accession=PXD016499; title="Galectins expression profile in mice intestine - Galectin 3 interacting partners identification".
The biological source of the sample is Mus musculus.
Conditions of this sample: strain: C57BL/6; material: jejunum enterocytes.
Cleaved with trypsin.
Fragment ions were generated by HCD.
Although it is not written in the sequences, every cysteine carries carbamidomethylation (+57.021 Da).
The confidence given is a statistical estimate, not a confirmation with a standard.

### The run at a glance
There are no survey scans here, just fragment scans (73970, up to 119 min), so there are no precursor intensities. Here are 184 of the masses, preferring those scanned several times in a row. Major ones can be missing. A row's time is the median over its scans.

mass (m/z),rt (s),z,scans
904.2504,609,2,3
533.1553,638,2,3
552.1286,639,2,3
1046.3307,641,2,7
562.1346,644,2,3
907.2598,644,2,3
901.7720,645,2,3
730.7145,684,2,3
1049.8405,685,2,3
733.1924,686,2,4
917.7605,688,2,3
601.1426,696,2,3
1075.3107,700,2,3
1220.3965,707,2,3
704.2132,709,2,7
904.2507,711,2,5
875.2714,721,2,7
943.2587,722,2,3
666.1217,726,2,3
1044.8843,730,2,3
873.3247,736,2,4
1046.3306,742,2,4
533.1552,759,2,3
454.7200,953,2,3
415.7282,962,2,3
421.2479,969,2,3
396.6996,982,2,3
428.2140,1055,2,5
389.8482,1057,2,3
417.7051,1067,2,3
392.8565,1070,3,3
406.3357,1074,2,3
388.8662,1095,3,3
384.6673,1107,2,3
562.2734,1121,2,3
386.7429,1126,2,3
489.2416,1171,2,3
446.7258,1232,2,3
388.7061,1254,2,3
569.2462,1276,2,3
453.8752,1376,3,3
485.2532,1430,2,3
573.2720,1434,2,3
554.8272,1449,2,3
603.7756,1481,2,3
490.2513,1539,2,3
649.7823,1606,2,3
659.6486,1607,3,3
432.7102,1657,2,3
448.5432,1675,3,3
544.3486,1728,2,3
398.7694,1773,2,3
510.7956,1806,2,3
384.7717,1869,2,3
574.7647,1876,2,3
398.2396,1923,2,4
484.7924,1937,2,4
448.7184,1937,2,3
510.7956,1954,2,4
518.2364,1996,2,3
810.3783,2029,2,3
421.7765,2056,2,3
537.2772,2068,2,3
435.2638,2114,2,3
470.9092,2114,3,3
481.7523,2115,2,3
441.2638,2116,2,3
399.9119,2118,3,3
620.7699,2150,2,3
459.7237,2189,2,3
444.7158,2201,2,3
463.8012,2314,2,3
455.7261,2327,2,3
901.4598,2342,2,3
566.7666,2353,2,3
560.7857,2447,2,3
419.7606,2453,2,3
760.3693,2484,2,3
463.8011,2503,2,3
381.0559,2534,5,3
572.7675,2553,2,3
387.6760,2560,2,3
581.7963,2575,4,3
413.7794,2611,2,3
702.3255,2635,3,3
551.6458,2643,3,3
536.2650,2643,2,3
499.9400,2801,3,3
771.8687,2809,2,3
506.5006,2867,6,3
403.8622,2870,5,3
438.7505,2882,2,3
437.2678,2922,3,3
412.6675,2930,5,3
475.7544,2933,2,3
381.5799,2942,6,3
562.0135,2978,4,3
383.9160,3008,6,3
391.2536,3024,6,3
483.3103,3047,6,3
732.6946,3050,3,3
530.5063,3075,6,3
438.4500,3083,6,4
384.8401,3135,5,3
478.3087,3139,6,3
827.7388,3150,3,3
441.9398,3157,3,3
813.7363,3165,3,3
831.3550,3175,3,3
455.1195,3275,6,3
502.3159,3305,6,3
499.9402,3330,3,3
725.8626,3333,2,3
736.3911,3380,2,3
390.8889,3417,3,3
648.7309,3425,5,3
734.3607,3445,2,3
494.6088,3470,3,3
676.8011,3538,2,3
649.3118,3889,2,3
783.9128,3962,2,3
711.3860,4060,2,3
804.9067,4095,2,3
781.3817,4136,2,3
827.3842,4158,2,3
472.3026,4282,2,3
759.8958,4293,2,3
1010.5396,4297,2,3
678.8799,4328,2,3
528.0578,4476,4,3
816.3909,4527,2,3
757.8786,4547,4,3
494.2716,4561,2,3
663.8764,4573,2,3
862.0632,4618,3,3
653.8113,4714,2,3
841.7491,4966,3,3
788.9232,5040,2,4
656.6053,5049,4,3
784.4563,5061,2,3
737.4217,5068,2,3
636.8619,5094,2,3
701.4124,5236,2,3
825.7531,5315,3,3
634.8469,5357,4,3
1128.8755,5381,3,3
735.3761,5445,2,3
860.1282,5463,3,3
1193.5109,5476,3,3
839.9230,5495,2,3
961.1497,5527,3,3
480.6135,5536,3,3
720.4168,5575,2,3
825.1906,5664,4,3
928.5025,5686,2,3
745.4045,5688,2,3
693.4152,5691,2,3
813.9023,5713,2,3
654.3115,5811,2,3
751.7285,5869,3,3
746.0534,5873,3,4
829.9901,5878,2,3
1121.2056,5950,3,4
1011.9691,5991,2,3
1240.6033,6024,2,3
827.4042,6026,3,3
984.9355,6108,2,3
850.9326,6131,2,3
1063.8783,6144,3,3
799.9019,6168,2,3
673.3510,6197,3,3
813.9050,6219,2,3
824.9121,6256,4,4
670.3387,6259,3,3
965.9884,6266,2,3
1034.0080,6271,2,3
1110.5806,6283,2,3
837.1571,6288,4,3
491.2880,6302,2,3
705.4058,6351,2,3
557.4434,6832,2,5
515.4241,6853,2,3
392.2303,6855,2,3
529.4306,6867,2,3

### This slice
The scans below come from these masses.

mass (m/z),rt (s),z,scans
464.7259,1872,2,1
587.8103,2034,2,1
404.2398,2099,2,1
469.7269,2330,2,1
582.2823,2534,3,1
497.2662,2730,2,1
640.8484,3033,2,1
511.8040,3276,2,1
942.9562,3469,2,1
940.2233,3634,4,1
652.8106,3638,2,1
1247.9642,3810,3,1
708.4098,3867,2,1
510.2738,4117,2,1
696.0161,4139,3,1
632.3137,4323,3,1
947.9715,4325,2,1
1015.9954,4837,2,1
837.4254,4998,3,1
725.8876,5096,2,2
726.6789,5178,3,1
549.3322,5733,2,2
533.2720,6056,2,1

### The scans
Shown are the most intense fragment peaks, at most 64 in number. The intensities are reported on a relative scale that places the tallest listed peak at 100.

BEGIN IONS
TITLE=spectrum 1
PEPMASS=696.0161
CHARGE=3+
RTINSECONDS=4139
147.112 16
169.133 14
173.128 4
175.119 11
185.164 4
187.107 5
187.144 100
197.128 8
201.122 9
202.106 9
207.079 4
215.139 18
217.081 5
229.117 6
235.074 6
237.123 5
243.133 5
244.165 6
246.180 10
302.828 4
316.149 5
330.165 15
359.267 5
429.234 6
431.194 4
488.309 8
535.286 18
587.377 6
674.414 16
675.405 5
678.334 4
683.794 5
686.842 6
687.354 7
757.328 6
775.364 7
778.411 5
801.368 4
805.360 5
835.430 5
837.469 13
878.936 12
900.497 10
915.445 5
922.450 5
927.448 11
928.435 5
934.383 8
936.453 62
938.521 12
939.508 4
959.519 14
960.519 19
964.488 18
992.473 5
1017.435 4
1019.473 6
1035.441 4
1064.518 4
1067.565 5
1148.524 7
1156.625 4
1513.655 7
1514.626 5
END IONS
Fragment matches: y1 = 147.112, internal SV = 187.107, a2 = 187.144, b2-H2O = 197.128, internal LD-CO = 201.122, b2 = 215.139, internal LD = 229.117, internal EL = 243.133, y2 = 246.180, internal LDS = 316.149, b3 = 330.165, y3 = 359.267, internal SVEL = 429.234, y4 = 488.309, y5 = 587.377, y6 = 674.414, b7 = 775.364, y14(2+) = 835.430, y7 = 837.469, y15(2+) = 878.936, y16-H2O(2+) = 927.448, y16(2+) = 936.453, y8 = 938.521, b9 = 1019.473, y9 = 1067.565, b10 = 1148.524
Rank 1: TLDSDRSPFETYSVELVK
ID confidence: high, 99%
Competing matches: none found

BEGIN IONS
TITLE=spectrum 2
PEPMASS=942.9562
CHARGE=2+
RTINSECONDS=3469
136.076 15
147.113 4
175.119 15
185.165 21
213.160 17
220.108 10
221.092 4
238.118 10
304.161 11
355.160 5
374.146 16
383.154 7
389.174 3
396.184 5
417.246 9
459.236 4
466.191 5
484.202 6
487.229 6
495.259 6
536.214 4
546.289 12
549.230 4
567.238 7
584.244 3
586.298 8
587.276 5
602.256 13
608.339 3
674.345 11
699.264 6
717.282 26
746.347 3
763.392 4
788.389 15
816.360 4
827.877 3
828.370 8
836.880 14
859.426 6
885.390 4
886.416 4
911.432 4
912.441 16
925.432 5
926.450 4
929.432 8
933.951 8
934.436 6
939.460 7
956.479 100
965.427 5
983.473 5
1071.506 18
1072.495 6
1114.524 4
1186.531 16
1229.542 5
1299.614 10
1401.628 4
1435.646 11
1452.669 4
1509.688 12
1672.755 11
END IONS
Fragment matches: Imm-Y = 136.076, y1 = 175.119, a2 = 185.165, b2 = 213.160, internal YG = 221.092, y2 = 304.161, internal YGH(ox) = 374.146, y3 = 417.246, internal YGH(ox)L = 487.229, y4 = 546.289, b5 = 586.298, y5 = 674.345, y13-H2O(2+) = 746.347, y6 = 788.389, y14-H2O(2+) = 827.877, y14-NH3(2+) = 828.370, y14(2+) = 836.880, y7 = 859.426, y15(2+) = 886.416, b8-H2O = 911.432, b8 = 929.432, precursor-H2O(2+) = 933.951, precursor-NH3(2+) = 934.436, y8-NH3 = 939.460, y8 = 956.479, y9 = 1071.506, y10 = 1186.531, y11 = 1299.614, y12-NH3 = 1435.646, y12 = 1452.669, y13 = 1509.688, y14 = 1672.755
Rank 1: IVYGH(ox)LDDPANQEIER
ID confidence: fairly high, 90%
Competing matches: none found

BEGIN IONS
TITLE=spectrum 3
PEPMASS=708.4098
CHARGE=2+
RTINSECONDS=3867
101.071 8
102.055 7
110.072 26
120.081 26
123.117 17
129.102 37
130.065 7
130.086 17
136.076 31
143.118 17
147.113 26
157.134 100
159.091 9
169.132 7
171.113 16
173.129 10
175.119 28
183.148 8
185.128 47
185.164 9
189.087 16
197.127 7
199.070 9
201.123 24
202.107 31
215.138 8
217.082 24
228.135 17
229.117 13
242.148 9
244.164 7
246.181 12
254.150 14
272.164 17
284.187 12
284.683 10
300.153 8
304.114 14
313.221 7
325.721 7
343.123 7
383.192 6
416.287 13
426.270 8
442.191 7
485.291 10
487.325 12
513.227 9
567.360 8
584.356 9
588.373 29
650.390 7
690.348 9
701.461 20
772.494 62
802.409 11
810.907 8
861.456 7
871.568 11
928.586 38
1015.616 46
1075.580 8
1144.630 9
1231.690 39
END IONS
Fragment matches: Imm-E = 102.055, y1-H2O = 129.102, y1-NH3 = 130.086, internal VA-CO = 143.118, y1 = 147.113, a2 = 157.134, internal VA = 171.113, internal IS-CO = 173.129, b2 = 185.128, internal SE-CO = 189.087, internal LT-H2O = 197.127, internal SE-H2O = 199.070, internal IS = 201.123, internal LT = 215.138, internal SE = 217.082, internal GVA = 228.135, internal AGL = 242.148, a3 = 244.164, y2 = 246.181, b3-H2O = 254.150, b3 = 272.164, internal SES = 304.114, b4-H2O = 383.192, y4 = 416.287, y5 = 487.325, y6 = 588.373, y7 = 701.461, y8 = 772.494, y9 = 871.568, y10 = 928.586, y11 = 1015.616, y13 = 1231.690
Rank 1: AISESGVALTAGLVK
ID confidence: high, 99%
Competing matches: none found

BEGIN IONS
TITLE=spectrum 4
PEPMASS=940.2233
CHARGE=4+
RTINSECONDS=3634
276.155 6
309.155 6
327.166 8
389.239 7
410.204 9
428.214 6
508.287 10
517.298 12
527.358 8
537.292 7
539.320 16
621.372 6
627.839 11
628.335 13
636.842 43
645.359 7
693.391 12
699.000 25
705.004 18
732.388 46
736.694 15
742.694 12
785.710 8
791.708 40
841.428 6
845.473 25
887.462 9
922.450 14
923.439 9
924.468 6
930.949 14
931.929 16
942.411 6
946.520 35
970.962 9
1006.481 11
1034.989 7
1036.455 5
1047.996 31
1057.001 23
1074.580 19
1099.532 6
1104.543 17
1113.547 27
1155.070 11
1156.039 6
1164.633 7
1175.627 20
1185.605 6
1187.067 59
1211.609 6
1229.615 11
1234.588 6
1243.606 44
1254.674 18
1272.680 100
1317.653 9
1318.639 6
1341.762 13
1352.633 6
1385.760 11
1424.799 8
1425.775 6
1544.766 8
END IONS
Fragment matches: y2 = 276.155, internal PTQ-H2O = 309.155, internal PTQ = 327.166, y3 = 389.239, internal PTQT = 428.214, b5 = 508.287, y5 = 517.298, b10(2+) = 537.292, b6 = 621.372, y12-H2O(2+) = 627.839, y6-NH3 = 628.335, y12(2+) = 636.842, y6 = 645.359, y13(2+) = 693.391, b21(3+) = 705.004, y7 = 732.388, b22(3+) = 742.694, b23(3+) = 791.708, b16(2+) = 841.428, y8 = 845.473, y9 = 946.520, b19(2+) = 970.962, b20(2+) = 1006.481, b21-H2O(2+) = 1047.996, b21(2+) = 1057.001, y10 = 1074.580, b22-H2O(2+) = 1104.543, b22(2+) = 1113.547, y11 = 1175.627, y23(2+) = 1185.605, b23(2+) = 1187.067, b24-H2O(2+) = 1234.588, b24(2+) = 1243.606, y12-H2O = 1254.674, y12 = 1272.680, b12 = 1317.653, y13 = 1385.760, b15 = 1544.766
Rank 1: VISHAISEHVEDAGVHSGDATLM(ox)LPTQTISQGAIEK
ID confidence: high, 99%
Competing matches: none found

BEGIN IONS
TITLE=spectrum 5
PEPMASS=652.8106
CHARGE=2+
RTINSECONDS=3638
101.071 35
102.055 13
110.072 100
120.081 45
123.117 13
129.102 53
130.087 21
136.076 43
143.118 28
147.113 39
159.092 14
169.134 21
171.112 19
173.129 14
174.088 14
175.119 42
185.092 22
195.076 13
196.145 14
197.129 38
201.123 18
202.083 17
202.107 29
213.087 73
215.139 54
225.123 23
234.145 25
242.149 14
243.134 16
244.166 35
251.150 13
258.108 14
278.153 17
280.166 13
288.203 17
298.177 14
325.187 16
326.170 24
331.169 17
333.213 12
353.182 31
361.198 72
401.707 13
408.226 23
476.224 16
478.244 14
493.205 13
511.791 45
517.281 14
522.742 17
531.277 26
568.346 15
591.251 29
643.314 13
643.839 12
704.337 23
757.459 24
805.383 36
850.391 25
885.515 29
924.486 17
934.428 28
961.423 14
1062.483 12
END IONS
Fragment matches: Imm-Q = 101.071, a1 = 102.055, Imm-W = 159.092, y1 = 175.119, a2 = 215.139, b2-H2O = 225.123, b2 = 243.134, b3-H2O = 353.182, y2 = 361.198, y3 = 476.224, y8-H2O(2+) = 522.742, y4 = 591.251, y5 = 704.337, y6 = 805.383, y7 = 934.428, y8 = 1062.483
Rank 1: ELQETLDDWR
ID confidence: high, 99%
Competing matches: none found

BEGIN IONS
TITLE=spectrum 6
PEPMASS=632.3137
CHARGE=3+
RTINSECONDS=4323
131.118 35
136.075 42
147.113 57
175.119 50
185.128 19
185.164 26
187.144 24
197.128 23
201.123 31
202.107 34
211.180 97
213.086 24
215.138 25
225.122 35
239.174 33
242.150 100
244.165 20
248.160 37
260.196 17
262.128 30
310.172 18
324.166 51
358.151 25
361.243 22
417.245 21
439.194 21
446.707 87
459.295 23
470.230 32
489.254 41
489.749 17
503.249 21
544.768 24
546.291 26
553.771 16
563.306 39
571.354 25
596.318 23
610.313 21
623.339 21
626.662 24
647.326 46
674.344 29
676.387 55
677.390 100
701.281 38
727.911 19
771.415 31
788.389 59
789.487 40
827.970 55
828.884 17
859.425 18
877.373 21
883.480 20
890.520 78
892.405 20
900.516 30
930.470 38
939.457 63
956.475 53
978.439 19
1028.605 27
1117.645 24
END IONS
Compared with scan 2, this peptide measures about 10.02 Da heavier. Shared peaks include that scan's y1, y3, y4, y5, y6, y7 and y8. Shifted by that mass: scan 2's b5 to 596.318, b8 to 939.457.
Fragment matches: Imm-Y = 136.075, y1 = 175.119, a2 = 211.180, b2 = 239.174, internal YGH = 358.151, y3 = 417.245, b8(2+) = 470.230, y4 = 546.291, b5 = 596.318, y5 = 674.344, y6 = 788.389, y14(2+) = 828.884, y7 = 859.425, b8 = 939.457, y8 = 956.475
Rank 1: (+26)-IVYGHLDDPANQEIER
ID confidence: fairly high, 85%
Competing matches: none found

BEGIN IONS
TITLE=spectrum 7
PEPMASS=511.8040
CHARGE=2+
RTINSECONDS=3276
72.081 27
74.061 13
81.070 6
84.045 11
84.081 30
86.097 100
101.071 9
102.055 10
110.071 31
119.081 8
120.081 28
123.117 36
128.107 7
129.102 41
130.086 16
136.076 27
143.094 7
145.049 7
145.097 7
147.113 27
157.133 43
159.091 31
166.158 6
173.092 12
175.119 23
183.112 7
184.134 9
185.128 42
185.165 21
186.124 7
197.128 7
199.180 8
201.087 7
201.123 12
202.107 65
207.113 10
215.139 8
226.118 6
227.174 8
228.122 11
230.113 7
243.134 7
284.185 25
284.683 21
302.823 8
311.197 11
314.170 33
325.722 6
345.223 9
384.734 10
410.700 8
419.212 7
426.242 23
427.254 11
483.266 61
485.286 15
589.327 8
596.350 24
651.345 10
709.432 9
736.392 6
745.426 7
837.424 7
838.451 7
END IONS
Fragment matches: Imm-E-H2O = 84.045, Imm-L/I = 86.097, Imm-E = 102.055, a2 = 157.133, y1 = 175.119, b2 = 185.128, b3 = 314.170, y4 = 426.242, b4 = 427.254, y5 = 483.266, y6 = 596.350, y7 = 709.432
Rank 1: LAELLGPPGR
ID confidence: high, 99%
Competing matches: none found

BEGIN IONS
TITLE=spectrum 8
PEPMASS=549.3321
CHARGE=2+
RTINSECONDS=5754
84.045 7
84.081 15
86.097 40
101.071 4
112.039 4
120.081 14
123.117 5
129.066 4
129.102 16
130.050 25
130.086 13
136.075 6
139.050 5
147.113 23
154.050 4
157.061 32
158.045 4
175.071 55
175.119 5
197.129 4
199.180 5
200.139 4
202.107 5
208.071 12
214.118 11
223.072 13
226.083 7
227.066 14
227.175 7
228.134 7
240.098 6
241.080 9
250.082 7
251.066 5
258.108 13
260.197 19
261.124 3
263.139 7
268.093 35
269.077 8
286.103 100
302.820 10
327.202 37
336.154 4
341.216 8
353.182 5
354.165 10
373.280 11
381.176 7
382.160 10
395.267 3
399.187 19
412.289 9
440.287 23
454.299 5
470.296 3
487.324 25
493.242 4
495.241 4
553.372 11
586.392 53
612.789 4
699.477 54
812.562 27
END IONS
Fragment matches: Imm-Q-NH3 = 84.045, Imm-K-NH3 = 84.081, Imm-L/I = 86.097, Imm-Q = 101.071, y1-H2O = 129.102, a1 = 130.050, y1-NH3 = 130.086, y1 = 147.113, b1 = 158.045, internal LI-CO = 199.180, internal NL-CO = 200.139, internal VN = 214.118, internal LI = 227.175, internal NL = 228.134, a2 = 258.108, y2 = 260.197, b2-H2O = 268.093, b2-NH3 = 269.077, b2 = 286.103, internal IVN = 327.202, internal NLL = 341.216, y3 = 373.280, b3-H2O = 381.176, b3-NH3 = 382.160, b3 = 399.187, internal LIVN = 440.287, internal QLIV = 454.299, y4-NH3 = 470.296, y4 = 487.324, b4-NH3 = 495.241, y5 = 586.392, y6 = 699.477, y7 = 812.562
Rank 1: (ac)-DQLIVNLLK
ID confidence: low, 55%
Competing matches: none found

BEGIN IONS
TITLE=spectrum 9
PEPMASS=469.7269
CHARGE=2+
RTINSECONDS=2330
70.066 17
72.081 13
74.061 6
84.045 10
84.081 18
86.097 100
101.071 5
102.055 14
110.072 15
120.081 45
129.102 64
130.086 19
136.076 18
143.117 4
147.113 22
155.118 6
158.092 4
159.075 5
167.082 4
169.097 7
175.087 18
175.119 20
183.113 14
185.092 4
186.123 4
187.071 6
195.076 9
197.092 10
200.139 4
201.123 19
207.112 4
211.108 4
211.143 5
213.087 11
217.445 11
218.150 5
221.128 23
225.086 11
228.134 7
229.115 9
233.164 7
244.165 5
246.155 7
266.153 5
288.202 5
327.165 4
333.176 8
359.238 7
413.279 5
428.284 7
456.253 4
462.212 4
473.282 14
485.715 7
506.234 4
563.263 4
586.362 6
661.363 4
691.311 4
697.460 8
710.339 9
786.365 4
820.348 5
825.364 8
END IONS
Fragment matches: Imm-T = 74.061, Imm-E-H2O = 84.045, Imm-K-NH3 = 84.081, Imm-L/I = 86.097, Imm-E = 102.055, Imm-F = 120.081, y1-H2O = 129.102, y1-NH3 = 130.086, y1 = 147.113, a2 = 201.123, b2-H2O = 211.108, b2 = 229.115, y3 = 333.176, y4 = 462.212, y5 = 563.263, y6 = 710.339, y7 = 825.364
Rank 1: LDFTEGEK
ID confidence: high, 99%
Competing matches: none found

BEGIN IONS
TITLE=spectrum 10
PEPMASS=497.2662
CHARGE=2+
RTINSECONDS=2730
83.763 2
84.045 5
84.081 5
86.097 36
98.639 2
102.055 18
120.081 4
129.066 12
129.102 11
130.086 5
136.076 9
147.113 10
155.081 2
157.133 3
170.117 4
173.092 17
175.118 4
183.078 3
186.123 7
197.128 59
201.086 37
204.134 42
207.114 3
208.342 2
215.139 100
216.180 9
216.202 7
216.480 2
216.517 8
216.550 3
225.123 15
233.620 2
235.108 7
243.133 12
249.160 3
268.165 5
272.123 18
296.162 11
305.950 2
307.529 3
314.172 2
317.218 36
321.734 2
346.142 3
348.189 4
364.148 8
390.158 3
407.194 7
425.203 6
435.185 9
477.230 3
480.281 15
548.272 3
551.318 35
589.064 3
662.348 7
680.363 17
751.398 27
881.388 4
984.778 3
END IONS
Fragment matches: Imm-E-H2O = 84.045, Imm-K-NH3 = 84.081, Imm-L/I = 86.097, a1 = 102.055, y1-H2O = 129.102, y1-NH3 = 130.086, Imm-Y = 136.076, y1 = 147.113, internal AE-CO = 173.092, internal AE-H2O = 183.078, y2-H2O = 186.123, internal AE = 201.086, y2 = 204.134, internal AY-CO = 207.114, a2 = 215.139, b2-H2O = 225.123, internal AY = 235.108, b2 = 243.133, internal AEA = 272.123, b3-H2O = 296.162, b3 = 314.172, y3 = 317.218, internal EAY-H2O = 346.142, internal AYL = 348.189, internal EAY = 364.148, b4-H2O = 425.203, internal AEAY = 435.185, y4 = 480.281, y5 = 551.318, y6-H2O = 662.348, y6 = 680.363, y7 = 751.398
Rank 1: EIAEAYLGK
ID confidence: high, 99%
Competing matches: none found

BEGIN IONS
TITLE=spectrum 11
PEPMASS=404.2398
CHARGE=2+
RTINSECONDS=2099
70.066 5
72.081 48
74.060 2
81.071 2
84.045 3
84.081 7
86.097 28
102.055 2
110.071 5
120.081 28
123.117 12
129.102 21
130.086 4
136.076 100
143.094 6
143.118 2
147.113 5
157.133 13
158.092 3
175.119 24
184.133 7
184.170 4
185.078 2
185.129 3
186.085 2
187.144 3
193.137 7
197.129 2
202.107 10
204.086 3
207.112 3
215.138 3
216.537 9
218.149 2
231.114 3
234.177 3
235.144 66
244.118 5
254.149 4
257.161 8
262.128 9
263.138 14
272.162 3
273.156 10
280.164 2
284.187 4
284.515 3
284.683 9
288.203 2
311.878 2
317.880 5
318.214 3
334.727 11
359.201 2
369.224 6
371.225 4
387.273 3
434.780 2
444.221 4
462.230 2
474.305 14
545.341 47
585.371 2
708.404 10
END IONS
Fragment matches: Imm-V = 72.081, Imm-L/I = 86.097, Imm-Y = 136.076, y1-NH3 = 158.092, y1 = 175.119, a2 = 235.144, internal ASI-H2O = 254.149, y2-NH3 = 257.161, b2 = 263.138, internal ASI = 272.162, y3 = 387.273, y4 = 474.305, y5 = 545.341, y6 = 708.404
Rank 1: VYASIVR
ID confidence: high, 99%
Competing matches: none found

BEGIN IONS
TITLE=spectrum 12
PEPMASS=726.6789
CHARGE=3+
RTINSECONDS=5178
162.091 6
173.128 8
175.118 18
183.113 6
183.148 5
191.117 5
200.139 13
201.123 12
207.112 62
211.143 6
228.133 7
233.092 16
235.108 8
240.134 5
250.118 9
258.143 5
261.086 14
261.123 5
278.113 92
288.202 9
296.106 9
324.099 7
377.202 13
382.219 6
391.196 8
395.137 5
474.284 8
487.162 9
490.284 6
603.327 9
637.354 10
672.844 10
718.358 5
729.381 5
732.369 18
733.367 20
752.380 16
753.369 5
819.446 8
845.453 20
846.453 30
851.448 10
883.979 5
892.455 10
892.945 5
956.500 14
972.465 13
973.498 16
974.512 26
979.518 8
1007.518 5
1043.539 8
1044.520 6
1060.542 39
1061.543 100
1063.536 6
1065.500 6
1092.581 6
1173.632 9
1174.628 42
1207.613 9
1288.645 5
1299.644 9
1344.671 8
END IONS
Fragment matches: a2 = 207.112, b2 = 235.108, y2-H2O = 258.143, y3 = 377.202, b3 = 395.137, internal CYY = 487.162, y4 = 490.284, y5 = 637.354, y11(2+) = 672.844, y12(2+) = 729.381, y6 = 752.380, y7 = 851.448, y14(2+) = 892.455, y15(2+) = 972.465, y8 = 979.518, y9 = 1092.581, y10 = 1207.613, y11 = 1344.671
Rank 1: SFCYYLHDLQVDFLTEK
ID confidence: high, 99%
Competing matches: none found

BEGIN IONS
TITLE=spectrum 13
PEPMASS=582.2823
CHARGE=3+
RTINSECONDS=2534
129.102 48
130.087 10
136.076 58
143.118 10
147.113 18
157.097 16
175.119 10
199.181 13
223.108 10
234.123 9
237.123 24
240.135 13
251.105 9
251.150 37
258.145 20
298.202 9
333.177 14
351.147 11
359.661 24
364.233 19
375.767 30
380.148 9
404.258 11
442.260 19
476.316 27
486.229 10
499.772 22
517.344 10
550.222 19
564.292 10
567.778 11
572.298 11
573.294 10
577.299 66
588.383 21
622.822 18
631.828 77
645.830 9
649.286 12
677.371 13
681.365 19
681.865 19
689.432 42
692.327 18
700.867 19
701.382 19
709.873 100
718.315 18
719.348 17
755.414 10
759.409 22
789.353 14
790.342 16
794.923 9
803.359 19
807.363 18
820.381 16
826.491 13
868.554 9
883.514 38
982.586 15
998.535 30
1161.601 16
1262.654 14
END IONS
Fragment matches: y1-H2O = 129.102, y1-NH3 = 130.087, y1 = 147.113, b2 = 251.150, y2-H2O = 258.145, y3 = 333.177, b3 = 364.233, y5 = 577.299, b6 = 677.371, y6 = 692.327, y7-NH3 = 803.359, y14-H2O(2+) = 807.363, y7 = 820.381
Rank 1: LHLQGQTM(ox)QDPFGEK
ID confidence: high, 99%
Competing matches: none found

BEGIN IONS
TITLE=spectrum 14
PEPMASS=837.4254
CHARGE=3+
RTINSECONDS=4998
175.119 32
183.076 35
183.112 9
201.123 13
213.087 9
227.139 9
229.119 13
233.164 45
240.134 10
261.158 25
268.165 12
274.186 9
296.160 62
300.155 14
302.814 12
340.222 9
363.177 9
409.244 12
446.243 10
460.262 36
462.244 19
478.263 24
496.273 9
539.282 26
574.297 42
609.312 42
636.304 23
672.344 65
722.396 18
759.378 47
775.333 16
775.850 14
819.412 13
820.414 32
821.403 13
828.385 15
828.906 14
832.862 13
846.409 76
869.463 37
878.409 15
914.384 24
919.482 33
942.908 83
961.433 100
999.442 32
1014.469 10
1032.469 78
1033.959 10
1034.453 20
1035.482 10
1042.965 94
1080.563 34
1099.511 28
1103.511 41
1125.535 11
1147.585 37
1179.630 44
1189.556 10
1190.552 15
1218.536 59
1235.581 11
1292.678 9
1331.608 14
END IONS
Fragment matches: y1 = 175.119, internal LD-CO = 201.123, internal PD = 213.087, internal LD = 229.119, a2 = 233.164, b2 = 261.158, internal LPG = 268.165, y2 = 274.186, internal LDA = 300.155, internal PGAH = 363.177, y3 = 460.262, internal PGAHV = 462.244, internal PGGVLD = 539.282, internal PGAHVF = 609.312, y5 = 672.344, b7 = 722.396, y6 = 759.378, y16(2+) = 821.403, y7 = 846.409, b8 = 869.463, y8 = 961.433, y9-H2O = 1014.469, y9 = 1032.469, b11 = 1080.563, y10 = 1103.511, y22(2+) = 1125.535, b12 = 1179.630, y11 = 1218.536, y12 = 1331.608
Rank 1: FLPGAHVFPGGVLDAADSSPDWVR
ID confidence: fairly high, 90%
Competing matches: none found

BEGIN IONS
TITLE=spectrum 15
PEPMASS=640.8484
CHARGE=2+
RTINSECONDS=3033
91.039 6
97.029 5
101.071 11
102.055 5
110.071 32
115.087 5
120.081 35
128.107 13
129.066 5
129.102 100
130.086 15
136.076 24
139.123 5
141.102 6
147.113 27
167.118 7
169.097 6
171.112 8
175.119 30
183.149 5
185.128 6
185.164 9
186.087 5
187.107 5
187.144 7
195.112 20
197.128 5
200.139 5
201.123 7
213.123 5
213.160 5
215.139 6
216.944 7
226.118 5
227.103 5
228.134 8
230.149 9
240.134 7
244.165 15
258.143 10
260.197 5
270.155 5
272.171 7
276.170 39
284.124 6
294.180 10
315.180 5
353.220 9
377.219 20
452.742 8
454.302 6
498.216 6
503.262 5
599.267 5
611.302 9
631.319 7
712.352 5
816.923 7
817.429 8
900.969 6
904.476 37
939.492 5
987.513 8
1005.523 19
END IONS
Fragment matches: Imm-E = 102.055, Imm-F = 120.081, y1-H2O = 129.102, y1-NH3 = 130.086, y1 = 147.113, b2 = 276.170, y2 = 294.180, b3 = 377.219, y8(2+) = 452.742, internal PEEAA = 498.216, y9(2+) = 503.262, internal PEEAAL = 611.302, y8 = 904.476, b9 = 987.513, y9 = 1005.523
Rank 1: FKTPEEAALFK
ID confidence: fairly high, 90%
Competing matches: none found

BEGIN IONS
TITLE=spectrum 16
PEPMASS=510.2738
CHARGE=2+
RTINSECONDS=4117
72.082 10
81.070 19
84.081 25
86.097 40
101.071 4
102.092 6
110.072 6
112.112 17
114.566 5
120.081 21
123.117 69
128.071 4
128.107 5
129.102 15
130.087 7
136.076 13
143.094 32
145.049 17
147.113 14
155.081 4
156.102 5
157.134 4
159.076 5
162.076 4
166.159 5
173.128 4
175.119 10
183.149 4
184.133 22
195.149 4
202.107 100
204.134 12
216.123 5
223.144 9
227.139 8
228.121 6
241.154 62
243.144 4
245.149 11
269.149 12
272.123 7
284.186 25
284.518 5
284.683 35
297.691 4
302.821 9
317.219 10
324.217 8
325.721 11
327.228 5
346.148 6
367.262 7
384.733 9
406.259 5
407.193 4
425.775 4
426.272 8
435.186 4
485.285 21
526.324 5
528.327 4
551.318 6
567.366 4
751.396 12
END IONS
Relative to scan 10, this peptide measures about 26.02 Da heavier. Shared peaks include that scan's y1, y2, y3, y5 and y7. Shifted by that mass: scan 10's b2 to 269.149.
Fragment matches: Imm-K-NH3 = 84.081, Imm-L/I = 86.097, a1 = 128.071, y1-H2O = 129.102, y1-NH3 = 130.087, Imm-Y = 136.076, y1 = 147.113, y2 = 204.134, a2 = 241.154, b2 = 269.149, internal AEA = 272.123, y3 = 317.219, internal AEAY = 435.186, y5 = 551.318, y7 = 751.396
Rank 1: (+26)-EIAEAYLGK
ID confidence: low, 60%
Competing matches: none found

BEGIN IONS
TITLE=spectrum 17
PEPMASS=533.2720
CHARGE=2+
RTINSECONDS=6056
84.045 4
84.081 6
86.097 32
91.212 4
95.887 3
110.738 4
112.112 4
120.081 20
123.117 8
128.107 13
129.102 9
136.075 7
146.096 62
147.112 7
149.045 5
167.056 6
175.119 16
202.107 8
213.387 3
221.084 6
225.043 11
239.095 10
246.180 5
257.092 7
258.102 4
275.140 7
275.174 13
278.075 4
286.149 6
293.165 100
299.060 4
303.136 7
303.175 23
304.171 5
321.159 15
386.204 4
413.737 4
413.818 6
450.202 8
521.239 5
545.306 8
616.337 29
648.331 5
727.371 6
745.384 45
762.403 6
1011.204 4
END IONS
Fragment matches: Imm-E-H2O = 84.045, Imm-L/I = 86.097, Imm-F = 120.081, a1 = 146.096, y1 = 175.119, y2-NH3 = 286.149, a2 = 293.165, y2 = 303.175, b2 = 321.159, b3 = 450.202, b4 = 521.239, y4 = 545.306, y5 = 616.337, y6-H2O = 727.371, y6 = 745.384
Rank 1: (+26)-FFEALEQR
ID confidence: medium, 80%
Competing matches: none found

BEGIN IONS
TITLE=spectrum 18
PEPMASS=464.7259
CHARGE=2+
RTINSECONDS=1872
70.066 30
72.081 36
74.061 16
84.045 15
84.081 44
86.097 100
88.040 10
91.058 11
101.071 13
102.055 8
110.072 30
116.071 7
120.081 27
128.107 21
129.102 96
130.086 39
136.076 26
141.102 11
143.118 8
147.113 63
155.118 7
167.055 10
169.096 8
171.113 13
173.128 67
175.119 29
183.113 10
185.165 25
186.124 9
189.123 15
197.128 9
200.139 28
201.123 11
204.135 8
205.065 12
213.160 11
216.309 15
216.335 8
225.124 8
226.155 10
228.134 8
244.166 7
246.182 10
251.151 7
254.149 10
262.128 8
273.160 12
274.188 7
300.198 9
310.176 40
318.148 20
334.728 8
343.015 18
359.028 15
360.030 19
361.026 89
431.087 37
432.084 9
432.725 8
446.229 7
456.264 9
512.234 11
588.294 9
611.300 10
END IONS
Fragment matches: Imm-V = 72.081, Imm-K-NH3 = 84.081, Imm-L/I = 86.097, Imm-D = 88.040, y1-H2O = 129.102, y1-NH3 = 130.086, Imm-Y = 136.076, y1 = 147.113, b2 = 205.065, b3-CH4SO = 254.149, y2 = 310.176, b3 = 318.148, precursor-CH4SO(2+) = 432.725, y4 = 512.234, y5 = 611.300
Rank 1: M(ox)GIVSDYK
ID confidence: high, 98%
Competing matches: none found

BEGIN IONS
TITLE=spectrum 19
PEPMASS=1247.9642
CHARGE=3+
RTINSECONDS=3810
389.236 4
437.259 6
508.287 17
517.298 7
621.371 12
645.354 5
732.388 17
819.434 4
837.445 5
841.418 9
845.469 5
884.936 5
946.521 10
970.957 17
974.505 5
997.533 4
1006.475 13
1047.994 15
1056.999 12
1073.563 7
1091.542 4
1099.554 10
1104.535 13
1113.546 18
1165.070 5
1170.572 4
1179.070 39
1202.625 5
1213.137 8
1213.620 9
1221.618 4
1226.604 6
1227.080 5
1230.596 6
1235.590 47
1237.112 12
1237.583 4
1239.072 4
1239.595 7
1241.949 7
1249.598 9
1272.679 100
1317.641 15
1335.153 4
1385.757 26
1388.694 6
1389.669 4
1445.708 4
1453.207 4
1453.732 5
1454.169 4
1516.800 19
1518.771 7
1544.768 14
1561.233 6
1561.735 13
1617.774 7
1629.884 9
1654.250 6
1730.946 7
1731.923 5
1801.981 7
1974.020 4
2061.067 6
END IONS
Relative to scan 4, the neutral mass is about 15.99 Da lighter. Shared peaks include that scan's y3, y5, y6, y7, y8, y9, y12 and y13. Shifted by that mass, divided by the ion's charge: that scan's b23(2+) to 1179.070, b24(2+) to 1235.590.
Fragment matches: y3 = 389.236, b5 = 508.287, y5 = 517.298, b6 = 621.371, y6 = 645.354, y7 = 732.388, b8-H2O = 819.434, b8 = 837.445, b16(2+) = 841.418, y8 = 845.469, b17(2+) = 884.936, y9 = 946.521, b19(2+) = 970.957, b9 = 974.505, b20(2+) = 1006.475, b21-H2O(2+) = 1047.994, b21(2+) = 1056.999, b10 = 1073.563, y21(2+) = 1099.554, b22-H2O(2+) = 1104.535, b22(2+) = 1113.546, b23(2+) = 1179.070, b11 = 1202.625, y24(2+) = 1213.137, b24-H2O(2+) = 1226.604, b24(2+) = 1235.590, precursor-H2O(3+) = 1241.949, y12 = 1272.679, b12 = 1317.641, y26(2+) = 1335.153, y13 = 1385.757, b13 = 1388.694, b27-H2O(2+) = 1389.669, b14 = 1445.708, y28(2+) = 1453.207, y14 = 1516.800, b15 = 1544.768, y30(2+) = 1561.233, y30(2+) 13C = 1561.735, y31(2+) = 1617.774, y15 = 1629.884, y16 = 1730.946, y17 = 1801.981, y19 = 1974.020, y20 = 2061.067
Rank 1: VISHAISEHVEDAGVHSGDATLMLPTQTISQGAIEK
ID confidence: high, 99%
Competing matches: none found

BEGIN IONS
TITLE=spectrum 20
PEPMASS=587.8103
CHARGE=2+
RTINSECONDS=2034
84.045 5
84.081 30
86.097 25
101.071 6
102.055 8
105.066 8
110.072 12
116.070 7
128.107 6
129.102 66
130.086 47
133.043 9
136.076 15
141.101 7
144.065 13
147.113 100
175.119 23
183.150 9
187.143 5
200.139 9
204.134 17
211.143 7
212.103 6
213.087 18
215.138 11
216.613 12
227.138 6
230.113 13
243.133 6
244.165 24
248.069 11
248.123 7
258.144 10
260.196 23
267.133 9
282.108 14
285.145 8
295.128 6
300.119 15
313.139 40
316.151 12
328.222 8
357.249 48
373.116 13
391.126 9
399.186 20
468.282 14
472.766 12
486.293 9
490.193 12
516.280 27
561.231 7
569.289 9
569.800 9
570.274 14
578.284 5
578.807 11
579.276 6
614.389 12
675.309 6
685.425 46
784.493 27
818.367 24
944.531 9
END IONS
Fragment matches: Imm-E-H2O = 84.045, Imm-K-NH3 = 84.081, Imm-L/I = 86.097, Imm-E = 102.055, a1 = 116.070, y1-H2O = 129.102, y1-NH3 = 130.086, Imm-C(cam) = 133.043, b1 = 144.065, y1 = 147.113, internal PI-CO = 183.150, internal AK = 200.139, internal PI = 211.143, b2-H2O = 213.087, internal SC = 248.069, internal KE = 258.144, y2 = 260.196, y3 = 357.249, b3-H2O = 373.116, b3 = 391.126, y4-H2O = 468.282, y8(2+) = 472.766, y4 = 486.293, b4 = 490.193, y9(2+) = 516.280, b5 = 561.231, precursor-H2O(2+) = 578.807, y5 = 614.389, y6 = 685.425, y7 = 784.493, b7 = 818.367, y8 = 944.531
Rank 1: (ac)-TSCVAKEPIK
ID confidence: high, 99%
Competing matches: none found

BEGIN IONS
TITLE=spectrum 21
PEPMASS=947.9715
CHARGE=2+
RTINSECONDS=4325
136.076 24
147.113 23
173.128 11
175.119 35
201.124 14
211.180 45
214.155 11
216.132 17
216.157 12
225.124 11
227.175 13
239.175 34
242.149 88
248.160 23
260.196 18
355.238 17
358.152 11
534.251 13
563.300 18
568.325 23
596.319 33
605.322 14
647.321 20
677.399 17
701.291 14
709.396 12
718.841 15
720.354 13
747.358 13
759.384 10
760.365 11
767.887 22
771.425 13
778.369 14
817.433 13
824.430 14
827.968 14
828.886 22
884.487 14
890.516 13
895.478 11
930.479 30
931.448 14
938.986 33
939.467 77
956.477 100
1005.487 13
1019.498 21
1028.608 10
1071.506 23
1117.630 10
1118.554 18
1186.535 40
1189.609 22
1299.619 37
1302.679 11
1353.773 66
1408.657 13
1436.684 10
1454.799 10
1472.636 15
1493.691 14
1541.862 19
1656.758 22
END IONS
Same neutral mass as scan 6, at another charge and at about the same time. The peaks in common include scan 6's b2, b5, b8, y1, y8 and y14(2+).
Fragment matches: Imm-Y = 136.076, y1 = 175.119, a2 = 211.180, b2 = 239.175, internal YGH = 358.152, a5 = 568.325, b5 = 596.319, b6 = 709.396, y12(2+) = 718.841, y13(2+) = 747.358, b7 = 824.430, y14(2+) = 828.886, b8 = 939.467, y8 = 956.477, y9 = 1071.506, y10 = 1186.535, y11 = 1299.619, y12 = 1436.684, y13 = 1493.691, y14 = 1656.758
Rank 1: (+26)-IVYGHLDDPANQEIER
ID confidence: medium, 65%
Competing matches: none found

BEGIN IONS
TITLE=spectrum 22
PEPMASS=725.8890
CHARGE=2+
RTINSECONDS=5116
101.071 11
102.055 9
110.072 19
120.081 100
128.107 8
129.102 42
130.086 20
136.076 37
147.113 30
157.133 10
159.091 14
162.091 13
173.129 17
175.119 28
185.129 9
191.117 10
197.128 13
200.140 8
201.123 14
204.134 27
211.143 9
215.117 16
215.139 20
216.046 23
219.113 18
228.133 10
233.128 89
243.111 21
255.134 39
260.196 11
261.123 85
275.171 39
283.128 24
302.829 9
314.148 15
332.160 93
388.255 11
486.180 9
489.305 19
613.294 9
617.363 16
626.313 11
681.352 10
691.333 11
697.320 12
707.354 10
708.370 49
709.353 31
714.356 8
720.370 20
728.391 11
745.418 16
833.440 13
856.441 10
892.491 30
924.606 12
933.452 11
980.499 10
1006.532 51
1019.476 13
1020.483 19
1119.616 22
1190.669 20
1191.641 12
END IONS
Fragment matches: Imm-Q = 101.071, Imm-F = 120.081, y1-H2O = 129.102, y1-NH3 = 130.086, y1 = 147.113, internal AL-CO = 157.133, internal AL = 185.129, internal FA-CO = 191.117, internal TI-H2O = 197.128, internal LN-CO = 200.140, y2 = 204.134, internal TI = 215.139, internal FA = 219.113, internal LN = 228.133, a2 = 233.128, b2-H2O = 243.111, b2 = 261.123, y3 = 275.171, b3-H2O = 314.148, b3 = 332.160, y4 = 388.255, y5 = 489.305, y6 = 617.363, y7-NH3 = 728.391, y7 = 745.418, y8 = 892.491, y9 = 1006.532, y10 = 1119.616
Rank 1: (ac)-AFALNFQQTIAGK
ID confidence: medium, 75%
Competing matches: none found

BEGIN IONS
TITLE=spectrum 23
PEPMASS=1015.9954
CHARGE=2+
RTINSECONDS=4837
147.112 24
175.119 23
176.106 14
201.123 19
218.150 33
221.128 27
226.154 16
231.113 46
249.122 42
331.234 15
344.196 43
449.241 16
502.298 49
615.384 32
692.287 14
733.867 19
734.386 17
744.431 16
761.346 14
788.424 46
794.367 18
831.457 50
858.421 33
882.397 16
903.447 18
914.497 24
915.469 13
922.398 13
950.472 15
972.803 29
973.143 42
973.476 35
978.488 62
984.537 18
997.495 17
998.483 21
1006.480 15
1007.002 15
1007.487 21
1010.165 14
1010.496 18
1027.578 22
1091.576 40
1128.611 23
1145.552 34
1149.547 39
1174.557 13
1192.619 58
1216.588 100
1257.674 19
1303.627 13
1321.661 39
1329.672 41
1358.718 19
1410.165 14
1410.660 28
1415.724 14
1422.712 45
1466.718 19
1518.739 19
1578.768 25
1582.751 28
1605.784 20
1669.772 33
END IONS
Fragment matches: y1 = 147.112, y2-NH3 = 201.123, y2 = 218.150, a2 = 221.128, b2-H2O = 231.113, b2 = 249.122, y3 = 331.234, b3-H2O = 344.196, b4 = 449.241, y5 = 502.298, y6 = 615.384, y7 = 744.431, y8 = 831.457, y9-CH4SO = 914.497, b8-H2O = 922.398, y9 = 978.488, precursor-H2O(2+) = 1007.002, precursor-NH3(2+) = 1007.487, y10-CH4SO = 1027.578, y10 = 1091.576, y11 = 1192.619, y12-CH4SO = 1257.674, y12 = 1321.661, y13-CH4SO = 1358.718, y13 = 1422.712, y14-CH4SO = 1518.739, y14 = 1582.751, y15-CH4SO = 1605.784, y15 = 1669.772
Rank 1: FTLSCTETLM(ox)SELGNIAK
ID confidence: high, 99%
Competing matches: none found
Likely also present: KPPLFNMNAMSALYHIAQNDSPTLQSR (3+, m/z 1015.51): y1 = 175.119, b2 = 226.154, y7 = 788.424, y8 = 903.447, y10 = 1145.552, y11 = 1216.588, y12 = 1329.672, b13 = 1415.724

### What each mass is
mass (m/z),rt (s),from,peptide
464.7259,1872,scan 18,M(ox)GIVSDYK
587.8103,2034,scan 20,(ac)-TSCVAKEPIK
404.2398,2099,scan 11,VYASIVR
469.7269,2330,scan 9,LDFTEGEK
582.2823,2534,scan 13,LHLQGQTM(ox)QDPFGEK
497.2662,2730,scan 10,EIAEAYLGK
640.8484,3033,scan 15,FKTPEEAALFK
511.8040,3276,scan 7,LAELLGPPGR
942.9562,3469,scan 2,IVYGH(ox)LDDPANQEIER
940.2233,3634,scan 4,VISHAISEHVEDAGVHSGDATLM(ox)LPTQTISQGAIEK
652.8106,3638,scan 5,ELQETLDDWR
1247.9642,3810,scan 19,VISHAISEHVEDAGVHSGDATLMLPTQTISQGAIEK
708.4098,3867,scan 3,AISESGVALTAGLVK
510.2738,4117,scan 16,(+26)-EIAEAYLGK (uncertain)
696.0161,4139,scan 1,TLDSDRSPFETYSVELVK
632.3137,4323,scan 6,(+26)-IVYGHLDDPANQEIER
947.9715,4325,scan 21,(+26)-IVYGHLDDPANQEIER (uncertain)
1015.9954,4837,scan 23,FTLSCTETLM(ox)SELGNIAK
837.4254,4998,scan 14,FLPGAHVFPGGVLDAADSSPDWVR
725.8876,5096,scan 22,(ac)-AFALNFQQTIAGK (uncertain)
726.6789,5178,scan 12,SFCYYLHDLQVDFLTEK
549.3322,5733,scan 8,(ac)-DQLIVNLLK (uncertain)
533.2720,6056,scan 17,(+26)-FFEALEQR (uncertain)